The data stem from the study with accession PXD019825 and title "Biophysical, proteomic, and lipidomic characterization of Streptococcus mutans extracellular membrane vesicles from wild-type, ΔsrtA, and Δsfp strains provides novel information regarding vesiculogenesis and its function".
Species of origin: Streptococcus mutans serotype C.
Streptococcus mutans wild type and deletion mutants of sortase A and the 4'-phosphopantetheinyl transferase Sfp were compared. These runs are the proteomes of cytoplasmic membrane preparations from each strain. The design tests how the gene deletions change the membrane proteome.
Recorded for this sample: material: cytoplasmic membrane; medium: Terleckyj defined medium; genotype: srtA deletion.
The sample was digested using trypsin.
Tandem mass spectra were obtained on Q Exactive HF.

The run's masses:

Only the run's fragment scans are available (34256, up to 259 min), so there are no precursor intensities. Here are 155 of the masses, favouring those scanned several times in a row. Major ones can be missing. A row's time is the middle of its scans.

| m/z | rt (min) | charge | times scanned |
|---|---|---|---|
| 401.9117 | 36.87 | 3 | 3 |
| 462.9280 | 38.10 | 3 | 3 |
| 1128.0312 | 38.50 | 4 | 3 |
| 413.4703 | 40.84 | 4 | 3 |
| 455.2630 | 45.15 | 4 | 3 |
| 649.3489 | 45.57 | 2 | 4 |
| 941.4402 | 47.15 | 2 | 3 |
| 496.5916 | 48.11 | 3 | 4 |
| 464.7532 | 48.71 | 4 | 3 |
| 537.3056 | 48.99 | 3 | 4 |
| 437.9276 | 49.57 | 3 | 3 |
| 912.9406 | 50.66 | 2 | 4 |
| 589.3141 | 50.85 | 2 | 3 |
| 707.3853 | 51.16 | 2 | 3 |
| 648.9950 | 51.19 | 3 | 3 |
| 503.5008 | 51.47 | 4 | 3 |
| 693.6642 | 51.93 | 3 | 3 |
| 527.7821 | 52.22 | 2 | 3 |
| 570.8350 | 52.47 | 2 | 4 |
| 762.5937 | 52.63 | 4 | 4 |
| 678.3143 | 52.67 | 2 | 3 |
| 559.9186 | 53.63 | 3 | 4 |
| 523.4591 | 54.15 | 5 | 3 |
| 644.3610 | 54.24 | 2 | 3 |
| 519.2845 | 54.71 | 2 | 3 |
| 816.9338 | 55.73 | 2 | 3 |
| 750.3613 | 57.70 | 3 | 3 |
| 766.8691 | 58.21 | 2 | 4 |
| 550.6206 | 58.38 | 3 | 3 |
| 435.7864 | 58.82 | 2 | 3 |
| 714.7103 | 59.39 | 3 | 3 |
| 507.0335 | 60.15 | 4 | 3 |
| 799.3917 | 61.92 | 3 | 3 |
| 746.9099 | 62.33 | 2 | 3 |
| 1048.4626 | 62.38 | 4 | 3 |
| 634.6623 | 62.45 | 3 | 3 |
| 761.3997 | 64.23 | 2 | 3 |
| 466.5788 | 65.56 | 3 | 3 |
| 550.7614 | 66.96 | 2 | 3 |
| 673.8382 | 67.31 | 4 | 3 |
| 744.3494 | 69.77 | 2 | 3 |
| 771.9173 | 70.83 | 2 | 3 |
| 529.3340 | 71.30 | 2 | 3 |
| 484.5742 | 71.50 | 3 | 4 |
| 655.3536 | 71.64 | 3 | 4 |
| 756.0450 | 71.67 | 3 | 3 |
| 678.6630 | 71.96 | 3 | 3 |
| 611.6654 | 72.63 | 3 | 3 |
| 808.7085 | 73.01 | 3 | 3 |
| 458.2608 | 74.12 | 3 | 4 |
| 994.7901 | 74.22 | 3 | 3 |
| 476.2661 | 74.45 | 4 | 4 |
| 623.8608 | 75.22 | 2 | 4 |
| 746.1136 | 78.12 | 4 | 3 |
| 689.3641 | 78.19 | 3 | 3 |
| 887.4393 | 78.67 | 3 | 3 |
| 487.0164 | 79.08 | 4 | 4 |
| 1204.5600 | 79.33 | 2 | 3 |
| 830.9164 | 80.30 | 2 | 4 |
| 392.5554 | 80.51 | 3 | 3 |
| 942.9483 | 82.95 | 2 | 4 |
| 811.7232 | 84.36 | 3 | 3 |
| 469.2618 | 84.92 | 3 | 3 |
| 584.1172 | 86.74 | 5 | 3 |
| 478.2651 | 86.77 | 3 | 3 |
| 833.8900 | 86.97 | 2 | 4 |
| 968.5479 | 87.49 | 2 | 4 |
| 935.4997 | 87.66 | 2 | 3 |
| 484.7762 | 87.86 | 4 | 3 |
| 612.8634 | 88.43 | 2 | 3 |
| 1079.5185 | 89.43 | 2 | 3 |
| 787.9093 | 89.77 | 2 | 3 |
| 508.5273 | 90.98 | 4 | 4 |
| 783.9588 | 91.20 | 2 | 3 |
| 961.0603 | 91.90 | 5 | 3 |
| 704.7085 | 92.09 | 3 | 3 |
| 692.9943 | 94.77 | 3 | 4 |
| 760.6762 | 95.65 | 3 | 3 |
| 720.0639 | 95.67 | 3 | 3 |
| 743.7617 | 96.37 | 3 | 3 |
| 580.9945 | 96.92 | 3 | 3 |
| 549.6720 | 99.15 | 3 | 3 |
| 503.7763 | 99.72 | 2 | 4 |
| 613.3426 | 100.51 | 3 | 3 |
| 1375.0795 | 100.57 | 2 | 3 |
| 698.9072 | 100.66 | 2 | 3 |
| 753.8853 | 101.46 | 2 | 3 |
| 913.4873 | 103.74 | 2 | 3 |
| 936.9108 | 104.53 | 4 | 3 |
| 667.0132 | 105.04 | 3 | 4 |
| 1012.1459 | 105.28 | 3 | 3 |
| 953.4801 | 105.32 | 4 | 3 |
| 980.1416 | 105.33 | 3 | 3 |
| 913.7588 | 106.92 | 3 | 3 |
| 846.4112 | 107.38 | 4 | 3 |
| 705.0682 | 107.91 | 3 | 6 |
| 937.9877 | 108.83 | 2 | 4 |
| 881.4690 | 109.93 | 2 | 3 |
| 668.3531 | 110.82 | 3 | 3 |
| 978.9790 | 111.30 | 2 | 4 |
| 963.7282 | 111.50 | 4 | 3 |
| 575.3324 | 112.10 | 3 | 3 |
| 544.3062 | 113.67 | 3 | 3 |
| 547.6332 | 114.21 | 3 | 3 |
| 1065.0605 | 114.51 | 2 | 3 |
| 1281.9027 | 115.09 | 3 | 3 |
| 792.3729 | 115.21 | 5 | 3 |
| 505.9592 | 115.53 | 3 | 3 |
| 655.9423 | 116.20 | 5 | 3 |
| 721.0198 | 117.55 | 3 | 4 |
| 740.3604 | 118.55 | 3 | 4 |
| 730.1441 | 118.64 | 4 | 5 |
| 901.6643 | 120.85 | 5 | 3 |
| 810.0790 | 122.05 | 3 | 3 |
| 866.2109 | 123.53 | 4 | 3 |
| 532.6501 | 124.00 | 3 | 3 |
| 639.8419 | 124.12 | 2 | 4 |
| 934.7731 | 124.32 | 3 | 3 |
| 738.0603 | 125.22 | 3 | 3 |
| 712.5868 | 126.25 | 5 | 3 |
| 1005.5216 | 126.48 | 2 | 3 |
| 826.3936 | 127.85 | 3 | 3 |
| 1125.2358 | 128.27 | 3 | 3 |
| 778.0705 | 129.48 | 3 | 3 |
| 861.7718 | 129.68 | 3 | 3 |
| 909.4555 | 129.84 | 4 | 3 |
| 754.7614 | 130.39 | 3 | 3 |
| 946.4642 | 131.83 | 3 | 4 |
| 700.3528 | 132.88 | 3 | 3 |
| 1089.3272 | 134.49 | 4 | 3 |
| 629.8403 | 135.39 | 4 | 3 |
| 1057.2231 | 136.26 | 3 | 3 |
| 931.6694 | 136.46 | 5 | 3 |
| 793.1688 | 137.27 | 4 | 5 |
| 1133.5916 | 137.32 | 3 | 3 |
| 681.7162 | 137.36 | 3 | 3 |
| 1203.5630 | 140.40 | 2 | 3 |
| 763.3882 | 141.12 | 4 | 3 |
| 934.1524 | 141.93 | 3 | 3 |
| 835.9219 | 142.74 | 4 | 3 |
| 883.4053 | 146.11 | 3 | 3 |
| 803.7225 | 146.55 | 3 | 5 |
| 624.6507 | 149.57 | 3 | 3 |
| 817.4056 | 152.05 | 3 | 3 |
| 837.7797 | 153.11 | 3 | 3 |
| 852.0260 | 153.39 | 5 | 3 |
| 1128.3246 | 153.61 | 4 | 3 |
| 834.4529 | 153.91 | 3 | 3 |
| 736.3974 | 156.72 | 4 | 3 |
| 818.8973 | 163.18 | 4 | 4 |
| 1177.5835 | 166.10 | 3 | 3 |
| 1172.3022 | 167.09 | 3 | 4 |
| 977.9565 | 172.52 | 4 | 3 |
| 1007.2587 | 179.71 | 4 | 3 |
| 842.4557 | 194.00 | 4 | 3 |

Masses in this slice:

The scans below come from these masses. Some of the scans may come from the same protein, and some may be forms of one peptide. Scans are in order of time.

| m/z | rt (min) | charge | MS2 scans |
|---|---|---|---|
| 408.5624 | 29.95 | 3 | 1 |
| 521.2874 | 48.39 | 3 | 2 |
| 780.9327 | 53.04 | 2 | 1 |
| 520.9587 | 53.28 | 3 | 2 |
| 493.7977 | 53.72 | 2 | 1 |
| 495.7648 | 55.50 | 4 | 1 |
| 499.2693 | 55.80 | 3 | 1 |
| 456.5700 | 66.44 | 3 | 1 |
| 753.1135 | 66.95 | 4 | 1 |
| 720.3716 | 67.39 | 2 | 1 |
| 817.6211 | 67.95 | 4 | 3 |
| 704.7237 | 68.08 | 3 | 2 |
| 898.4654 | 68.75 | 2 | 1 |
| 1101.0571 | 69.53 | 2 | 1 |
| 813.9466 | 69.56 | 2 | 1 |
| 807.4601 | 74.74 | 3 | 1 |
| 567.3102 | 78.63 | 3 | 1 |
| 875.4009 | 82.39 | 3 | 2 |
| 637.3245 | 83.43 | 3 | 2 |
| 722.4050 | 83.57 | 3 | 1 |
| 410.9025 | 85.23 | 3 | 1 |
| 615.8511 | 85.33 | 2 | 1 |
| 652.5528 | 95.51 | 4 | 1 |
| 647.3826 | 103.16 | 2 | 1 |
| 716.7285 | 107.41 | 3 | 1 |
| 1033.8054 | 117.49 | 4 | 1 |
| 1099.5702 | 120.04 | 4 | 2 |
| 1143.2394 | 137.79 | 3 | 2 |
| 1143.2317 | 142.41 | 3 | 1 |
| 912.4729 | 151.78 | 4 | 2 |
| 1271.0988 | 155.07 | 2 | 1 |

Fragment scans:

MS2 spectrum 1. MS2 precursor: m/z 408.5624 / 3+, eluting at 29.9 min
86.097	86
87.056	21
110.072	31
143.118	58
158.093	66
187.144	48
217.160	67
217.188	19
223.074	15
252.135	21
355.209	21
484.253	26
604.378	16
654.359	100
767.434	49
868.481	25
Peptide: NAAVTLGIEHAK
Confidence: strong, 90%
Identified fragments: 86.097 [L/I immonium], 87.056 [a1], 110.072 [H immonium], 158.093 [a2], 355.209 [y3], 484.253 [y4], 654.359 [y6], 767.434 [y7], 868.481 [y8]

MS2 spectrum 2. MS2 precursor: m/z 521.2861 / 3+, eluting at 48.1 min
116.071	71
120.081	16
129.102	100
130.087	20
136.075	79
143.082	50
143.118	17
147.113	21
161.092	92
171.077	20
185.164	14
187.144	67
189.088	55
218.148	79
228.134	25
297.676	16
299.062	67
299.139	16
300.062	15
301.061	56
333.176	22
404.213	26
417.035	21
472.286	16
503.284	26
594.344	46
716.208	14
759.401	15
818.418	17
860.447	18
Peptide: STLNSLKDSIVAN[Deamidated]AK
Confidence: very strong, 99%
Identified fragments: 129.102 [y1-H2O], 130.087 [y1-NH3], 147.113 [y1], 161.092 [a2], 171.077 [b2-H2O], 189.088 [b2], 218.148 [y2], 333.176 [y3], 404.213 [y4], 503.284 [y5], 818.418 [y8]

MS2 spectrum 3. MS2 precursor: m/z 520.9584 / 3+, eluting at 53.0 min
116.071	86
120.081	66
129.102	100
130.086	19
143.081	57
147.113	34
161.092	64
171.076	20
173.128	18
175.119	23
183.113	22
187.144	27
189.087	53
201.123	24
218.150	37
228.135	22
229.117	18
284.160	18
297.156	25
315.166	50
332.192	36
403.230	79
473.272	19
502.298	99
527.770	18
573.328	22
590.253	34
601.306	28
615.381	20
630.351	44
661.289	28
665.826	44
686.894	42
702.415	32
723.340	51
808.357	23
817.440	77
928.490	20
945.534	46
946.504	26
Relative to scan 2, the neutral mass is about 0.98 Da lighter. Shared peaks include scan 2's b2, y1 and y2. Shifted by that mass: scan 2's y3 to 332.192, y4 to 403.230, y5 to 502.298, y8 to 817.440.
Peptide: STLNSLKDSIVANAK
Confidence: very strong, 99%
Identified fragments: 129.102 [y1-H2O], 130.086 [y1-NH3], 147.113 [y1], 161.092 [a2], 171.076 [b2-H2O], 189.087 [b2], 201.123 [y2-NH3], 218.150 [y2], 228.135 [internal LN], 284.160 [b3-H2O], 315.166 [y3-NH3], 332.192 [y3], 403.230 [y4], 473.272 [y9++], 502.298 [y5], 573.328 [y11++], 615.381 [y6], 630.351 [y12++], 686.894 [y13++], 702.415 [y7], 817.440 [y8], 945.534 [y9]

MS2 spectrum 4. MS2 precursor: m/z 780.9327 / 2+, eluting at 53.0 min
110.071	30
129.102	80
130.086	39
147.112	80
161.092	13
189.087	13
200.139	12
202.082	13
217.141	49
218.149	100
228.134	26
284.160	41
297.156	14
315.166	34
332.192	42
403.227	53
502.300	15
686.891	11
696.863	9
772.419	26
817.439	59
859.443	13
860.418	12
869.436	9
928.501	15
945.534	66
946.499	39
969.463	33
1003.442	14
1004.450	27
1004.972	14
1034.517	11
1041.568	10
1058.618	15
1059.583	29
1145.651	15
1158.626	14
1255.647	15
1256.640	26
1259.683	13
Same neutral mass as scan 3, at another charge and at about the same time. Shared peaks include scan 3's y1, y2, y3, y4, y5, y8, y9 and y13++.
Peptide: STLNSLKDSIVANAK
Confidence: very strong, 99%
Identified fragments: 129.102 [y1-H2O], 130.086 [y1-NH3], 147.112 [y1], 161.092 [a2], 189.087 [b2], 200.139 [y2-H2O], 202.082 [internal NS], 218.149 [y2], 228.134 [internal LN], 284.160 [b3-H2O], 315.166 [y3-NH3], 332.192 [y3], 403.227 [y4], 502.300 [y5], 686.891 [y13++], 772.419 [precursor-NH3++], 817.439 [y8], 859.443 [b8], 928.501 [y9-NH3], 945.534 [y9], 1058.618 [y10], 1145.651 [y11], 1158.626 [b11], 1259.683 [y12]

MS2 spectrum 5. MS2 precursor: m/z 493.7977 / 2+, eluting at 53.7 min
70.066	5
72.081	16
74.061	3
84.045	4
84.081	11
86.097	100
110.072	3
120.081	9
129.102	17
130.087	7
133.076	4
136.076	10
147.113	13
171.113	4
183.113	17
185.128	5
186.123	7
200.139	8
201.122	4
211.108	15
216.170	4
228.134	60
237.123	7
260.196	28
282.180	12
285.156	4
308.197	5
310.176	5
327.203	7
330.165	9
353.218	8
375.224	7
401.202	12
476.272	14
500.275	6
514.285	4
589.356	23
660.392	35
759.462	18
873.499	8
Peptide: LNVALTDIK
Confidence: very strong, 99%
Identified fragments: 72.081 [V immonium], 74.061 [T immonium], 84.081 [K-NH3 immonium], 86.097 [L/I immonium], 129.102 [y1-H2O], 130.087 [y1-NH3], 147.113 [y1], 171.113 [internal VA], 185.128 [internal AL], 200.139 [a2], 211.108 [b2-NH3], 228.134 [b2], 260.196 [y2], 285.156 [internal NVA], 310.176 [b3-NH3], 327.203 [b3], 330.165 [internal LTD], 375.224 [y3], 401.202 [internal ALTD], 476.272 [y4], 589.356 [y5], 660.392 [y6], 759.462 [y7], 873.499 [y8]

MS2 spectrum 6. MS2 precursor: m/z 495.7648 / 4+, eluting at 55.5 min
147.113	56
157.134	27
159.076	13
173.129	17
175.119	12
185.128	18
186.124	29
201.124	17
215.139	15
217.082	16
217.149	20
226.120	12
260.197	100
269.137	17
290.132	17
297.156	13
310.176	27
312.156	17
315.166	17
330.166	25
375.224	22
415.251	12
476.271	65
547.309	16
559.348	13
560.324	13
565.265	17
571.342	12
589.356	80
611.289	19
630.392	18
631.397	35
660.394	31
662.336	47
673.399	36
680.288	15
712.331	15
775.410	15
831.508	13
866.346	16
Against scan 5, this peptide measures about 993.45 Da heavier. Recurring here: scan 5's y1, y2, y3, y4, y5 and y6.
Peptide: GKESYDADKLNVALTDIK
Confidence: very strong, 99%
Identified fragments: 147.113 [y1], 157.134 [internal AL-CO], 185.128 [internal AL], 186.124 [b2], 215.139 [internal LT], 217.082 [internal ES], 260.197 [y2], 297.156 [b3-H2O], 312.156 [internal LTD-H2O], 315.166 [b3], 330.166 [internal LTD], 375.224 [y3], 476.271 [y4], 565.265 [b5], 571.342 [y5-H2O], 589.356 [y5], 611.289 [b11++], 660.394 [y6], 680.288 [b6], 866.346 [b8]

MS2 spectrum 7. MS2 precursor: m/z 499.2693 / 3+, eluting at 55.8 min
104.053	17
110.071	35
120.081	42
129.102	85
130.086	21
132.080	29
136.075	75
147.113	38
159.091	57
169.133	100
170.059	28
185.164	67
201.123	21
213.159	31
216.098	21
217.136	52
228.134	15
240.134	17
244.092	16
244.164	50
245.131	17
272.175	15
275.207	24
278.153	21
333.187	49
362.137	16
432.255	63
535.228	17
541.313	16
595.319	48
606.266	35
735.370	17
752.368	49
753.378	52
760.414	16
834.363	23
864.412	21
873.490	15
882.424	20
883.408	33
Peptide: WLDHALDELQKK
Confidence: strong, 90%
Identified fragments: 110.071 [H immonium], 129.102 [y1-H2O], 130.086 [y1-NH3], 147.113 [y1], 159.091 [W immonium], 272.175 [a2], 275.207 [y2], 541.313 [y9++], 760.414 [y6], 873.490 [y7]
Another precursor seems to contribute: LVINTAEGTYVSRA/3 at m/z 498.60, with 213.159 [b2], 333.187 [y3], 432.255 [y4], 595.319 [y5], 882.424 [y8]

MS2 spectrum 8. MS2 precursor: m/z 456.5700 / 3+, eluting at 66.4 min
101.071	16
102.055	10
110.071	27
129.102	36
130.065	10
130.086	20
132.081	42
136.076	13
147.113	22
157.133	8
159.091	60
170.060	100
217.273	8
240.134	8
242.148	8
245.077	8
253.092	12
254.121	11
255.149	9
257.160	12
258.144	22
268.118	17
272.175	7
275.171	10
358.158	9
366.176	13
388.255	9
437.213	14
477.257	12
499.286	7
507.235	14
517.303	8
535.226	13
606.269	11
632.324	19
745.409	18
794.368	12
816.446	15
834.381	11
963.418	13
Relative to scan 7, this peptide measures about 128.10 Da lighter. The peaks in common include scan 7's y1. Moved by the same mass, divided by the ion's charge: scan 7's y6 to 632.324 (y5 here), y7 to 745.409 (y6 here), y9++ to 477.257 (y8++ here).
Peptide: WLDHALDELQK
Confidence: very strong, 99%
Identified fragments: 101.071 [Q immonium], 102.055 [E immonium], 110.071 [H immonium], 129.102 [y1-H2O], 130.086 [y1-NH3], 147.113 [y1], 159.091 [W immonium], 257.160 [y2-H2O], 258.144 [y2-NH3], 272.175 [a2], 275.171 [y2], 358.158 [internal LDE], 366.176 [internal LDH], 388.255 [y3], 437.213 [internal LDHA], 477.257 [y8++], 499.286 [y4-H2O], 517.303 [y4], 632.324 [y5], 745.409 [y6], 816.446 [y7]

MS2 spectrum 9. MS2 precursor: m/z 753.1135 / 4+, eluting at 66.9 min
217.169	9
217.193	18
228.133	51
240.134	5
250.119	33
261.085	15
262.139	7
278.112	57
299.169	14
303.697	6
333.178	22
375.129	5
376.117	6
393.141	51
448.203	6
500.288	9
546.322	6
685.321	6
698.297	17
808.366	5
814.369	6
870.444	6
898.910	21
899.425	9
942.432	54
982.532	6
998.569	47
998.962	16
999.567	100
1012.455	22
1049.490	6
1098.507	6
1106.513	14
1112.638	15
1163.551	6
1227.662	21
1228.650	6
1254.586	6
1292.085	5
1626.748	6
Peptide: NLAQEELNTLSGINEENKGKESYDADK
Confidence: very strong, 99%
Identified fragments: 228.133 [b2], 262.139 [y2], 299.169 [b3], 333.178 [y3], 448.203 [y4], 685.321 [b6], 698.297 [y6], 898.910 [y16++], 942.432 [y17++], 998.962 [y18++], 1012.455 [y9], 1049.490 [y19++], 1106.513 [y20++], 1254.586 [y11], 1292.085 [y23++], 1626.748 [y14]

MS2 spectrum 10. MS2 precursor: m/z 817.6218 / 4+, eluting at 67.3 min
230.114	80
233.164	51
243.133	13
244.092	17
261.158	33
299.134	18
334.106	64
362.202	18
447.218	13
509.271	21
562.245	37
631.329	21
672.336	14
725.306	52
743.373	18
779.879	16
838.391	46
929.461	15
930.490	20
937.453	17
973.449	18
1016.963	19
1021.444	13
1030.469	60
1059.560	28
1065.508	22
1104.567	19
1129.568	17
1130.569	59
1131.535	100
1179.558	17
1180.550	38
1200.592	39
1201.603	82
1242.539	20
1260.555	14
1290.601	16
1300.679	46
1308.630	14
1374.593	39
Peptide: unknown
Some peaks fit a peptide that may have been co-isolated: TQSAWNSDSEKPFDDHLQNGAVLYDNEGK/4 at m/z 817.12, with 230.114 [b2], 447.218 [y4], 562.245 [y5], 725.306 [y6], 838.391 [y7], 1179.558 [y11]

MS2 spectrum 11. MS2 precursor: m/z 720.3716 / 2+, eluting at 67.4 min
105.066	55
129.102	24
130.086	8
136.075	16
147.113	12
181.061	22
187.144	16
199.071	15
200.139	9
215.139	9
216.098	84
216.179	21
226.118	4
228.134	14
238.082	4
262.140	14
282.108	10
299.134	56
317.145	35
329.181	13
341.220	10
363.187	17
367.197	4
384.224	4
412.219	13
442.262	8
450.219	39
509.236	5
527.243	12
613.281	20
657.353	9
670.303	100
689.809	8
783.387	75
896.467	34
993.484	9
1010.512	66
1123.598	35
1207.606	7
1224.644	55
Peptide: SQTLNLLGYSTDK
Confidence: very strong, 99%
Identified fragments: 129.102 [y1-H2O], 130.086 [y1-NH3], 136.075 [Y immonium], 147.113 [y1], 187.144 [internal TL-CO], 199.071 [b2-NH3], 200.139 [internal LN-CO], 215.139 [internal TL], 216.098 [b2], 228.134 [internal LN], 262.140 [y2], 299.134 [b3-H2O], 317.145 [b3], 329.181 [internal TLN], 341.220 [internal LNL], 363.187 [y3], 412.219 [b4-H2O], 442.262 [internal TLNL], 450.219 [y4], 527.243 [b5-NH3], 613.281 [y5], 657.353 [b6], 670.303 [y6], 783.387 [y7], 896.467 [y8], 993.484 [y9-NH3], 1010.512 [y9], 1123.598 [y10], 1224.644 [y11]

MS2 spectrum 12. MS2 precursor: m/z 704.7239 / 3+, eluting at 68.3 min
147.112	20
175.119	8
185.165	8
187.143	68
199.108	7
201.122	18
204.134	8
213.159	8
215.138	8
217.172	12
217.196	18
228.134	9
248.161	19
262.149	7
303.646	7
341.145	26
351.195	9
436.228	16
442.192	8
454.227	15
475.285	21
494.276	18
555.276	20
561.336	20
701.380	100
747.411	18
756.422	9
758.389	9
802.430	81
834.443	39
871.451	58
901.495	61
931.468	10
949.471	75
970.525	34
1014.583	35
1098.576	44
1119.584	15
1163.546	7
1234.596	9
Peptide: LGNKETLDVQIVTPENITK
Confidence: very strong, 99%
Identified fragments: 147.112 [y1], 185.165 [internal IV-CO], 187.143 [internal TL-CO], 199.108 [internal TP], 201.122 [internal VT], 213.159 [internal IV], 215.138 [internal TL], 228.134 [internal VQ], 248.161 [y2], 341.145 [internal PEN], 351.195 [y6++], 436.228 [b8++], 442.192 [internal TPEN], 454.227 [internal PENI], 475.285 [y4], 555.276 [internal PENIT], 701.380 [y6], 756.422 [b7], 802.430 [y7], 871.451 [b8], 901.495 [y8], 970.525 [b9], 1014.583 [y9], 1098.576 [b10]

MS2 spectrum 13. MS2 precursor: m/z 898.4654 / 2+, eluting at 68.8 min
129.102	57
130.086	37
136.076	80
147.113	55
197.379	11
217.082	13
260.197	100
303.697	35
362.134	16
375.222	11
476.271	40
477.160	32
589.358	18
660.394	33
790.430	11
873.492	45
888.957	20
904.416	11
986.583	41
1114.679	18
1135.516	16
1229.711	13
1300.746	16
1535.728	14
Peptide: ESYDADKLNVALTDIK selected as M+1
Confidence: very strong, 99%
Identified fragments: 129.102 [y1-H2O], 130.086 [y1-NH3], 136.076 [Y immonium], 147.113 [y1], 217.082 [b2], 260.197 [y2], 362.134 [b3-H2O], 375.222 [y3], 476.271 [y4], 477.160 [b4-H2O], 589.358 [y5], 660.394 [y6], 873.492 [y8], 888.957 [precursor-H2O++], 904.416 [b8-H2O], 986.583 [y9], 1114.679 [y10], 1135.516 [b10], 1229.711 [y11], 1300.746 [y12], 1535.728 [b14]

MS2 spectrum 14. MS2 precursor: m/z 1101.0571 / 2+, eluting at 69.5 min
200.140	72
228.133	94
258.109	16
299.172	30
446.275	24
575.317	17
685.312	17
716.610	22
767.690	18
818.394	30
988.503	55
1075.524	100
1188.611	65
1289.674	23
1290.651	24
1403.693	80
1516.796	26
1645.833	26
Against scan 9, the neutral mass is about 808.33 Da lighter. The peaks in common include that scan's b2, b3 and b6.
Peptide: NLAQEELNTLSGINEENKGK
Confidence: very strong, 99%
Identified fragments: 200.140 [a2], 228.133 [b2], 258.109 [internal QE], 299.172 [b3], 446.275 [y4], 575.317 [y5], 685.312 [b6], 818.394 [y7], 988.503 [y9], 1075.524 [y10], 1188.611 [y11], 1289.674 [y12], 1403.693 [y13], 1516.796 [y14], 1645.833 [y15]

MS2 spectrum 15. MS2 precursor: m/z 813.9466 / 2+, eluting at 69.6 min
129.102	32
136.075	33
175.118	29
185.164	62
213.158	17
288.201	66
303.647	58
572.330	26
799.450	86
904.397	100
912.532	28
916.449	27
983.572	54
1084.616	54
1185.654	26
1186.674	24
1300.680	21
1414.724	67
Peptide: LVNDTTAINLHFIR
Confidence: strong, 90%
Identified fragments: 175.118 [y1], 185.164 [a2], 213.158 [b2], 288.201 [y2], 572.330 [y4], 799.450 [y6], 912.532 [y7], 983.572 [y8], 1084.616 [y9], 1185.654 [y10], 1300.680 [y11], 1414.724 [y12]

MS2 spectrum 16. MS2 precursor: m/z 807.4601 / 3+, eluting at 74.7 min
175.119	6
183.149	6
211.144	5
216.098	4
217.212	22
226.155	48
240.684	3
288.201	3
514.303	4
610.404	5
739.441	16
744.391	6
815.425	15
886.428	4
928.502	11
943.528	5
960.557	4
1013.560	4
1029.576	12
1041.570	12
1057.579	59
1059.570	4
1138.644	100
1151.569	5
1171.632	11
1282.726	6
Peptide: VRQIIEFGNPKPLLATEIPER
Confidence: very strong, 99%
Identified fragments: 175.119 [y1], 183.149 [internal PL-CO], 211.144 [internal PL], 226.155 [internal PK], 514.303 [y4], 610.404 [b5], 739.441 [b6], 744.391 [y6], 815.425 [y7], 928.502 [y8], 943.528 [b8], 1057.579 [b9], 1138.644 [y10], 1282.726 [b11]

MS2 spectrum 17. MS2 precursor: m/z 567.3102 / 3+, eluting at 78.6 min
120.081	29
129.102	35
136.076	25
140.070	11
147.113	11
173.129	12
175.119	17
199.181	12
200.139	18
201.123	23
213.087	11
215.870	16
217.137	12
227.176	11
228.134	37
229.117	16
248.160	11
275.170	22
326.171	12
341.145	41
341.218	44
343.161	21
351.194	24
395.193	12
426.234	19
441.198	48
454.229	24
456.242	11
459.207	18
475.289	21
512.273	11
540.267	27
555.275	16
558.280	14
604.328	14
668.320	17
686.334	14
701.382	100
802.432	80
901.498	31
Against scan 12, this peptide measures about 412.24 Da lighter. Recurring here: scan 12's y1, y2, y4, y6, y6++, y7 and y8. Moved by the same mass: that scan's b8 to 459.207 (b4 here), b9 to 558.280 (b5 here), b10 to 686.334 (b6 here).
Peptide: ETLDVQIVTPENITK
Confidence: very strong, 99%
Identified fragments: 129.102 [y1-H2O], 147.113 [y1], 173.129 [internal VT-CO], 200.139 [internal VQ-CO], 201.123 [internal VT], 213.087 [b2-H2O], 228.134 [internal VQ], 229.117 [internal LD], 248.160 [y2], 326.171 [b3-H2O], 341.145 [internal PEN], 341.218 [internal VQI], 343.161 [internal DVQ], 351.194 [y6++], 441.198 [b4-H2O], 454.229 [internal PENI], 456.242 [internal LDVQ], 459.207 [b4], 475.289 [y4], 540.267 [b5-H2O], 555.275 [internal PENIT], 558.280 [b5], 604.328 [y5], 668.320 [b6-H2O], 686.334 [b6], 701.382 [y6], 802.432 [y7], 901.498 [y8]

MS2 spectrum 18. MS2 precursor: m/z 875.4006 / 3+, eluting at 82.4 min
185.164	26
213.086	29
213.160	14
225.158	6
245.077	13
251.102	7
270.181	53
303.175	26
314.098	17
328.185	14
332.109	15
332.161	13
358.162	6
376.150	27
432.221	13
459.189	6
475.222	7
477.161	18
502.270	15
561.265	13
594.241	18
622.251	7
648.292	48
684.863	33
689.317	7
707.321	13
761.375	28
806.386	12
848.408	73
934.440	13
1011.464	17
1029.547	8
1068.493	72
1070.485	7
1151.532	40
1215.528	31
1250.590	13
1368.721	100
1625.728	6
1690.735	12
Peptide: VIDESYVQPDYVM[Oxidation]GYSLSEEQR selected as M+1
Confidence: very strong, 99%
Identified fragments: 185.164 [a2], 213.086 [internal PD], 213.160 [b2], 245.077 [internal DE], 251.102 [internal SY], 303.175 [y2], 314.098 [internal DES-H2O], 328.185 [b3], 332.109 [internal DES], 358.162 [internal IDE], 376.150 [internal PDY], 432.221 [y3], 561.265 [y4], 622.251 [internal PDYVM[Oxidation]], 648.292 [y5], 689.317 [b6-H2O], 707.321 [b6], 761.375 [y6], 806.386 [b7], 848.408 [y7], 934.440 [b8], 1011.464 [y8], 1068.493 [y9], 1151.532 [y10-CH4SO], 1215.528 [y10], 1250.590 [y11-CH4SO], 1625.728 [y14-CH4SO]

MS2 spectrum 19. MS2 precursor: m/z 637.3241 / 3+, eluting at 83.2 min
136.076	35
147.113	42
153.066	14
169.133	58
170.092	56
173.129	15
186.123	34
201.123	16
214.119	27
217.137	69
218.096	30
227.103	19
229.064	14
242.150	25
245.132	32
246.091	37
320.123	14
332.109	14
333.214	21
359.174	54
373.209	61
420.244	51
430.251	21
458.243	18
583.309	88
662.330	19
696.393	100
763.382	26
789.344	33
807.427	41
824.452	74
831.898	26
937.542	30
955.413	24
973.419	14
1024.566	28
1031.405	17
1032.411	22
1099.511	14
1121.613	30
Peptide: not identified

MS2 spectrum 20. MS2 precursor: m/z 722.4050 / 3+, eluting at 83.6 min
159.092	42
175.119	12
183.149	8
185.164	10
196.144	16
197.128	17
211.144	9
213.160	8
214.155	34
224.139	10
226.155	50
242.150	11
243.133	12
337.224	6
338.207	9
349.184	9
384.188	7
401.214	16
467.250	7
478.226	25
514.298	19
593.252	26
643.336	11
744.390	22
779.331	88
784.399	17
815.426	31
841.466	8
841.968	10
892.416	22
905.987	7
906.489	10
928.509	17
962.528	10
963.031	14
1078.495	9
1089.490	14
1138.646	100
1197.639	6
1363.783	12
Against scan 16, this peptide measures about 255.17 Da lighter. Shared peaks include scan 16's y1, y4, y6, y7, y8 and y10.
Peptide: QIIEFGNPKPLLATEIPER
Confidence: very strong, 99%
Identified fragments: 175.119 [y1], 183.149 [internal PL-CO], 211.144 [internal PL], 214.155 [a2], 224.139 [b2-H2O], 226.155 [internal PK], 242.150 [b2], 243.133 [internal IE], 337.224 [b3-H2O], 338.207 [b3-NH3], 384.188 [y3-NH3], 401.214 [y3], 467.250 [b4-NH3], 514.298 [y4], 643.336 [y5], 744.390 [y6], 784.399 [b7-H2O], 815.426 [y7], 841.466 [y15++], 841.968 [y15++ 13C], 905.987 [y16++], 906.489 [y16++ 13C], 928.509 [y8], 962.528 [y17++], 963.031 [y17++ 13C], 1138.646 [y10], 1363.783 [y12]

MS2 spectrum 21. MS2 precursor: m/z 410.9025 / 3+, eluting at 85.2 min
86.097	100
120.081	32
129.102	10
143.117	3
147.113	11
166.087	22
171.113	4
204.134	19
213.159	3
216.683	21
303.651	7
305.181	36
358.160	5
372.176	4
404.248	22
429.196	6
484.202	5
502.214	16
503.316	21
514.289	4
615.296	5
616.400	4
Peptide: SGIEDILVVTGK
Confidence: very strong, 99%
Identified fragments: 86.097 [L/I immonium], 129.102 [y1-H2O], 143.117 [internal GI-CO], 147.113 [y1], 171.113 [internal GI], 204.134 [y2], 213.159 [internal LV], 305.181 [y3], 358.160 [internal IED], 404.248 [y4], 484.202 [b5-H2O], 502.214 [b5], 503.316 [y5], 615.296 [b6], 616.400 [y6]

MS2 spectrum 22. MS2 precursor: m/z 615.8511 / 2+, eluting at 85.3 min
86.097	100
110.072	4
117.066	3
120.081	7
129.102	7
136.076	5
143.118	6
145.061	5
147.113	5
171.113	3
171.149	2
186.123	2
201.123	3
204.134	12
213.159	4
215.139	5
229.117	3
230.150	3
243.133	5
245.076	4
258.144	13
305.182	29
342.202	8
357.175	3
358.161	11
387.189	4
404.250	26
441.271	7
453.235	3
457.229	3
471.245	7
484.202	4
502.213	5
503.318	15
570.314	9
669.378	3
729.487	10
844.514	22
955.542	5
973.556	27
The same neutral mass as scan 21, in a different charge state and at about the same time. The peaks in common include that scan's b5, y1, y2, y3, y4 and y5.
Peptide: SGIEDILVVTGK
Confidence: very strong, 99%
Identified fragments: 86.097 [L/I immonium], 117.066 [a2], 129.102 [y1-H2O], 143.118 [internal GI-CO], 145.061 [b2], 147.113 [y1], 171.113 [internal GI], 186.123 [y2-H2O], 201.123 [internal VT], 204.134 [y2], 213.159 [internal LV], 215.139 [internal IE-CO], 229.117 [internal DI], 230.150 [a3], 243.133 [internal IE], 245.076 [internal ED], 258.144 [b3], 305.182 [y3], 342.202 [internal DIL], 358.161 [internal IED], 387.189 [b4], 404.250 [y4], 441.271 [internal DILV], 471.245 [internal IEDI], 484.202 [b5-H2O], 502.213 [b5], 503.318 [y5], 729.487 [y7], 844.514 [y8], 955.542 [y9-H2O], 973.556 [y9]

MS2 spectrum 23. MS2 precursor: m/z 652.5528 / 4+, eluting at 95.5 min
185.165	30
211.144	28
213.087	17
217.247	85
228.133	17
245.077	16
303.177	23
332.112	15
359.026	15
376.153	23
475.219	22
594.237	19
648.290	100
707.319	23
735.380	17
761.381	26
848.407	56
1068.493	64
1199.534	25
Peptide: VIDESYVQPDYVMGYSLSEEQR
Confidence: strong, 90%
Identified fragments: 185.165 [a2], 213.087 [internal PD], 228.133 [internal VQ], 245.077 [internal DE], 303.177 [y2], 475.219 [internal PDYV], 648.290 [y5], 707.319 [b6], 761.381 [y6], 848.407 [y7], 1068.493 [y9], 1199.534 [y10]

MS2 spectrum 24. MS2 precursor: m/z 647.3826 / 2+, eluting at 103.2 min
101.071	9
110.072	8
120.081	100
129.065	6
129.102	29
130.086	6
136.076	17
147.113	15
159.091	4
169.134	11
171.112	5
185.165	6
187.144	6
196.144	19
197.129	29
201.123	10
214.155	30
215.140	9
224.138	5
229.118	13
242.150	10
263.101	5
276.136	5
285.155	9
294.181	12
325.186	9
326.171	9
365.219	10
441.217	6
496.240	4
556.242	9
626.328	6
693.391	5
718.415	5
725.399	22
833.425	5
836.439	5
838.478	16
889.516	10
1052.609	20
Peptide: QITLIVNFAFK
Confidence: very strong, 99%
Identified fragments: 101.071 [a1], 120.081 [F immonium], 129.102 [y1-H2O], 130.086 [y1-NH3], 147.113 [y1], 187.144 [internal IT-CO], 197.129 [internal IT-H2O], 214.155 [a2], 215.140 [internal IT], 224.138 [b2-H2O], 242.150 [b2], 294.181 [y2], 325.186 [b3-H2O], 326.171 [b3-NH3], 365.219 [y3], 626.328 [y5], 725.399 [y6], 838.478 [y7], 1052.609 [y9]

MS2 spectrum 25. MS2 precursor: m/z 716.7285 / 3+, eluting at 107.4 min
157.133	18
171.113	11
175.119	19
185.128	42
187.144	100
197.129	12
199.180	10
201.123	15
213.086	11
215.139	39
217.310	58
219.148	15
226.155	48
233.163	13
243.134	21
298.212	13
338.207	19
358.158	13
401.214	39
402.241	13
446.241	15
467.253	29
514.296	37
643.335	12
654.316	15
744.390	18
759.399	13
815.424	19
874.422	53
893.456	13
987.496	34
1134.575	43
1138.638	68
Relative to scan 20, the neutral mass is about 17.03 Da lighter. Recurring here: that scan's y1, y3, y4, y5, y6, y7 and y10.
Peptide: [Gln->pyro-Glu]-QIIEFGNPKPLLATEIPER
Confidence: very strong, 99%
Identified fragments: 175.119 [y1], 197.129 [a2], 298.212 [internal LLA], 338.207 [b3], 401.214 [y3], 467.253 [b4], 514.296 [y4], 643.335 [y5], 654.316 [b6-NH3], 744.390 [y6], 815.424 [y7], 1138.638 [y10]

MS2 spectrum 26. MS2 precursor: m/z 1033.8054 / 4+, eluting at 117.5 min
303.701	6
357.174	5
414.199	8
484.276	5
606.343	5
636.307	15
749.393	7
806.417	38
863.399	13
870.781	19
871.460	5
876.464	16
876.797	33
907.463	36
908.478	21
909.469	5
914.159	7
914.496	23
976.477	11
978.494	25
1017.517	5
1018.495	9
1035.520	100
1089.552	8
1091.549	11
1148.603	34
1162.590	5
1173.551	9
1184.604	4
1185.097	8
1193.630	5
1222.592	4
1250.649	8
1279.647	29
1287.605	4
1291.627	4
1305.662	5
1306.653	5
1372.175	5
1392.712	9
Peptide: QIIEFGNPKPLLATEIPEREHVDLIMLGATGLNAFER
Confidence: strong, 90%
Identified fragments: 484.276 [b4], 636.307 [y5], 749.393 [y6], 806.417 [y7], 870.781 [y23+++], 876.464 [b23+++], 876.797 [b23+++ 13C], 907.463 [y8], 914.159 [b24+++], 978.494 [y9], 1017.517 [y10-H2O], 1018.495 [y10-NH3], 1035.520 [y10], 1148.603 [y11], 1184.604 [y21++], 1185.097 [y21++ 13C], 1279.647 [y12], 1305.662 [y23++]

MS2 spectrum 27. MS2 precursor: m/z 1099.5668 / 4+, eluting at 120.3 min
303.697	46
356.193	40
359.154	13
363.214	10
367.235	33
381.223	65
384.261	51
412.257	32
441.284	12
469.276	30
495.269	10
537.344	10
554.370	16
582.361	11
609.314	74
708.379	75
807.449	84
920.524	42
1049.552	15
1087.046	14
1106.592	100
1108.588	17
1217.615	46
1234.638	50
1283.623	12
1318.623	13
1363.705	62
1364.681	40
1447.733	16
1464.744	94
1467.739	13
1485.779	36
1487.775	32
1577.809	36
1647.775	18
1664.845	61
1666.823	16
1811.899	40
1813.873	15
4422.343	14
Peptide: unidentified

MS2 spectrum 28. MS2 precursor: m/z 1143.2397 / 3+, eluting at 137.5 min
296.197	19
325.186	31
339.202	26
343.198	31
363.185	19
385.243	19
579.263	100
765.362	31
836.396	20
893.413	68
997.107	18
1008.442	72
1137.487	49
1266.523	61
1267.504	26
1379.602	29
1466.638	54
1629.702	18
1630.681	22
Peptide: ITVAAPIAVTGESALAGIYYSLEEN[Deamidated]GASVSEESK
Confidence: strong, 90%
Identified fragments: 296.197 [b3-H2O], 339.202 [internal VAAP], 343.198 [internal TVAA], 363.185 [y3], 385.243 [b4], 579.263 [y5], 765.362 [y7], 836.396 [y8], 893.413 [y9], 1008.442 [y10], 1137.487 [y11], 1266.523 [y12], 1379.602 [y13], 1466.638 [y14], 1629.702 [y15]

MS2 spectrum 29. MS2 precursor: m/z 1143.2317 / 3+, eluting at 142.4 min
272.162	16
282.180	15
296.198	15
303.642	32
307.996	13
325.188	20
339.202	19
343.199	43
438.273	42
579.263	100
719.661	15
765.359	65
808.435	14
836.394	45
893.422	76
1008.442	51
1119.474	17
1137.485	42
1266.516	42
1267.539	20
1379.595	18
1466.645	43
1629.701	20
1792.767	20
Same precursor as scan 28, but 5 min later. The peaks in common include scan 28's y8, y9, y10, y11, y12, y13, y14 and y15.
Peptide: ITVAAPIAVTGESALAGIYYSLEEN[Deamidated]GASVSEESK
Confidence: strong, 90%
Identified fragments: 272.162 [internal TVA], 282.180 [internal API], 296.198 [b3-H2O], 339.202 [internal VAAP], 343.199 [internal TVAA], 438.273 [b5-H2O], 579.263 [y5], 765.359 [y7], 836.394 [y8], 893.422 [y9], 1008.442 [y10], 1119.474 [y11-H2O], 1137.485 [y11], 1266.516 [y12], 1379.595 [y13], 1466.645 [y14], 1629.701 [y15], 1792.767 [y16]

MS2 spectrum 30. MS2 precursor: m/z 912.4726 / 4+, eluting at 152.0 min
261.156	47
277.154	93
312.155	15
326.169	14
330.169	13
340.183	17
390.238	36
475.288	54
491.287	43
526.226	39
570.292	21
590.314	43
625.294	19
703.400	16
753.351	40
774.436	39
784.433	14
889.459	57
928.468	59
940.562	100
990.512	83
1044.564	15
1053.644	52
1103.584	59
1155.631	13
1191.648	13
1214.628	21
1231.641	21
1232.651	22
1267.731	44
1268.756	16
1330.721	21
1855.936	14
Peptide: YLLTPEIFTILETQEPGAGNEVQLTDAIDTLNK
Confidence: strong, 90%
Identified fragments: 261.156 [y2], 277.154 [b2], 340.183 [internal PEI], 390.238 [b3], 475.288 [y4], 491.287 [b4], 526.226 [internal PGAGNE], 590.314 [y5], 703.400 [y6], 774.436 [y7], 889.459 [y8], 928.468 [y18++], 990.512 [y9], 1103.584 [y10], 1191.648 [b10], 1214.628 [y11-NH3], 1231.641 [y11], 1232.651 [y11 13C], 1330.721 [y12], 1855.936 [y18]

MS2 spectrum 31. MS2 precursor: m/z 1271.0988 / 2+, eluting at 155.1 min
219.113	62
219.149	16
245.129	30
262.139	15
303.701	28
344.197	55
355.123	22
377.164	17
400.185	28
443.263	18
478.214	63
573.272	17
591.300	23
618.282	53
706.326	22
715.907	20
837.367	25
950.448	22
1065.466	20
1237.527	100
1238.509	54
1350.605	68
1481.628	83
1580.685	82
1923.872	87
Peptide: AFVGNEPFVVMLGDDLMDITDDK
Confidence: very strong, 99%
Identified fragments: 219.113 [b2], 245.129 [internal PF], 262.139 [y2], 344.197 [internal PFV], 377.164 [y3], 443.263 [internal PFVV], 478.214 [y4], 591.300 [y5], 618.282 [b6], 706.326 [y6], 837.367 [y7], 950.448 [y8], 1065.466 [y9], 1237.527 [y11], 1350.605 [y12], 1481.628 [y13], 1923.872 [y17]

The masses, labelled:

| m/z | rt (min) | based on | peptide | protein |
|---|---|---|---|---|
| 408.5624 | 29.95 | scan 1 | NAAVTLGIEHAK | DUF1002 domain-containing protein (A0A0E4BYQ9) |
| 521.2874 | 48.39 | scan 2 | STLNSLKDSIVAN[Deamidated]AK | DUF1002 domain-containing protein (A0A0E4BYQ9) |
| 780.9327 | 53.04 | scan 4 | STLNSLKDSIVANAK | DUF1002 domain-containing protein (A0A0E4BYQ9) |
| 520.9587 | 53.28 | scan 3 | STLNSLKDSIVANAK | DUF1002 domain-containing protein (A0A0E4BYQ9) |
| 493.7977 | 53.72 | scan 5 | LNVALTDIK | DUF1002 domain-containing protein (A0A0E4BYQ9) |
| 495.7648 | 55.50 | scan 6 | GKESYDADKLNVALTDIK | DUF1002 domain-containing protein (A0A0E4BYQ9) |
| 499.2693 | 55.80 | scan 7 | WLDHALDELQKK | Alpha/beta hydrolase (A0AAX1K294) |
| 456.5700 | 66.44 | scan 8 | WLDHALDELQK | Alpha/beta hydrolase (A0AAX1K294) |
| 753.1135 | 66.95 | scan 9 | NLAQEELNTLSGINEENKGKESYDADK | DUF1002 domain-containing protein (A0A0E4BYQ9) |
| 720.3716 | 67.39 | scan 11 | SQTLNLLGYSTDK | a variant or close relative of DUF1002 domain-containing protein (A0A0E4BYQ9) |
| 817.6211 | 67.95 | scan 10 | not assigned | - |
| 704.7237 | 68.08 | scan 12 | LGNKETLDVQIVTPENITK | DUF1002 domain-containing protein (A0A0E4BYQ9) |
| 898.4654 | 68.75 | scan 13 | ESYDADKLNVALTDIK selected as M+1 | DUF1002 domain-containing protein (A0A0E4BYQ9) |
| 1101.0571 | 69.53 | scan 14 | NLAQEELNTLSGINEENKGK | DUF1002 domain-containing protein (A0A0E4BYQ9) |
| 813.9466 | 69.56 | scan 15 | LVNDTTAINLHFIR | gluA |
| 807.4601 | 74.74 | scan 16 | VRQIIEFGNPKPLLATEIPER | Universal stress protein (A0AAX1K329) |
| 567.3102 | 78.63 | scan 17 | ETLDVQIVTPENITK | DUF1002 domain-containing protein (A0A0E4BYQ9) |
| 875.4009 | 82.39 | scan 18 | VIDESYVQPDYVM[Oxidation]GYSLSEEQR selected as M+1 | DUF1002 domain-containing protein (A0A0E4BYQ9) |
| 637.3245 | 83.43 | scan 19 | not assigned | - |
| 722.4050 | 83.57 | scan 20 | QIIEFGNPKPLLATEIPER | Universal stress protein (A0AAX1K329) |
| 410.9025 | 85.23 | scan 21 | SGIEDILVVTGK | gluA |
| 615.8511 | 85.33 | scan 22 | SGIEDILVVTGK | gluA |
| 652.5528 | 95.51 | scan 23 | VIDESYVQPDYVMGYSLSEEQR | DUF1002 domain-containing protein (A0A0E4BYQ9) |
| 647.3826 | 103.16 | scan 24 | QITLIVNFAFK | DUF1002 domain-containing protein (A0A0E4BYQ9) |
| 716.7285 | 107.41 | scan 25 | [Gln->pyro-Glu]-QIIEFGNPKPLLATEIPER | Universal stress protein (A0AAX1K329) |
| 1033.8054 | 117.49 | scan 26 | QIIEFGNPKPLLATEIPEREHVDLIMLGATGLNAFER | Universal stress protein (A0AAX1K329) |
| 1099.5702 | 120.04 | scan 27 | not assigned | - |
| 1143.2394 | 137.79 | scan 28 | ITVAAPIAVTGESALAGIYYSLEEN[Deamidated]GASVSEESK | DUF1002 domain-containing protein (A0A0E4BYQ9) |
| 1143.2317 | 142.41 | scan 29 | ITVAAPIAVTGESALAGIYYSLEEN[Deamidated]GASVSEESK | DUF1002 domain-containing protein (A0A0E4BYQ9) |
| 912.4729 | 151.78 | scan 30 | YLLTPEIFTILETQEPGAGNEVQLTDAIDTLNK | gluA |
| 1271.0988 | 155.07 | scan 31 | AFVGNEPFVVMLGDDLMDITDDK | gluA |

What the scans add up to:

- Scans 1, 2, 3, 4, 5, 6, 9, 11, 12, 13, 14, 17, 18, 23, 24, 28 and 29: 13 peptides of DUF1002 domain-containing protein (A0A0E4BYQ9) or of its close relatives.
- Scans 7 and 8: 2 peptides of Alpha/beta hydrolase (IGS65_008585, A0AAX1K294). These scans cover residues 121-132 of its 282 residues.
- Scans 15, 21, 22, 30 and 31: 4 peptides of UTP--glucose-1-phosphate uridylyltransferase (gluA, O66123). These scans cover residues 50-61, 91-104, 120-142 and 213-245 of its 306 residues.
- Scans 16, 20, 25 and 26: 3 peptides of Universal stress protein (IGS65_009305, A0AAX1K329). These scans cover residues 83-121 of its 149 residues.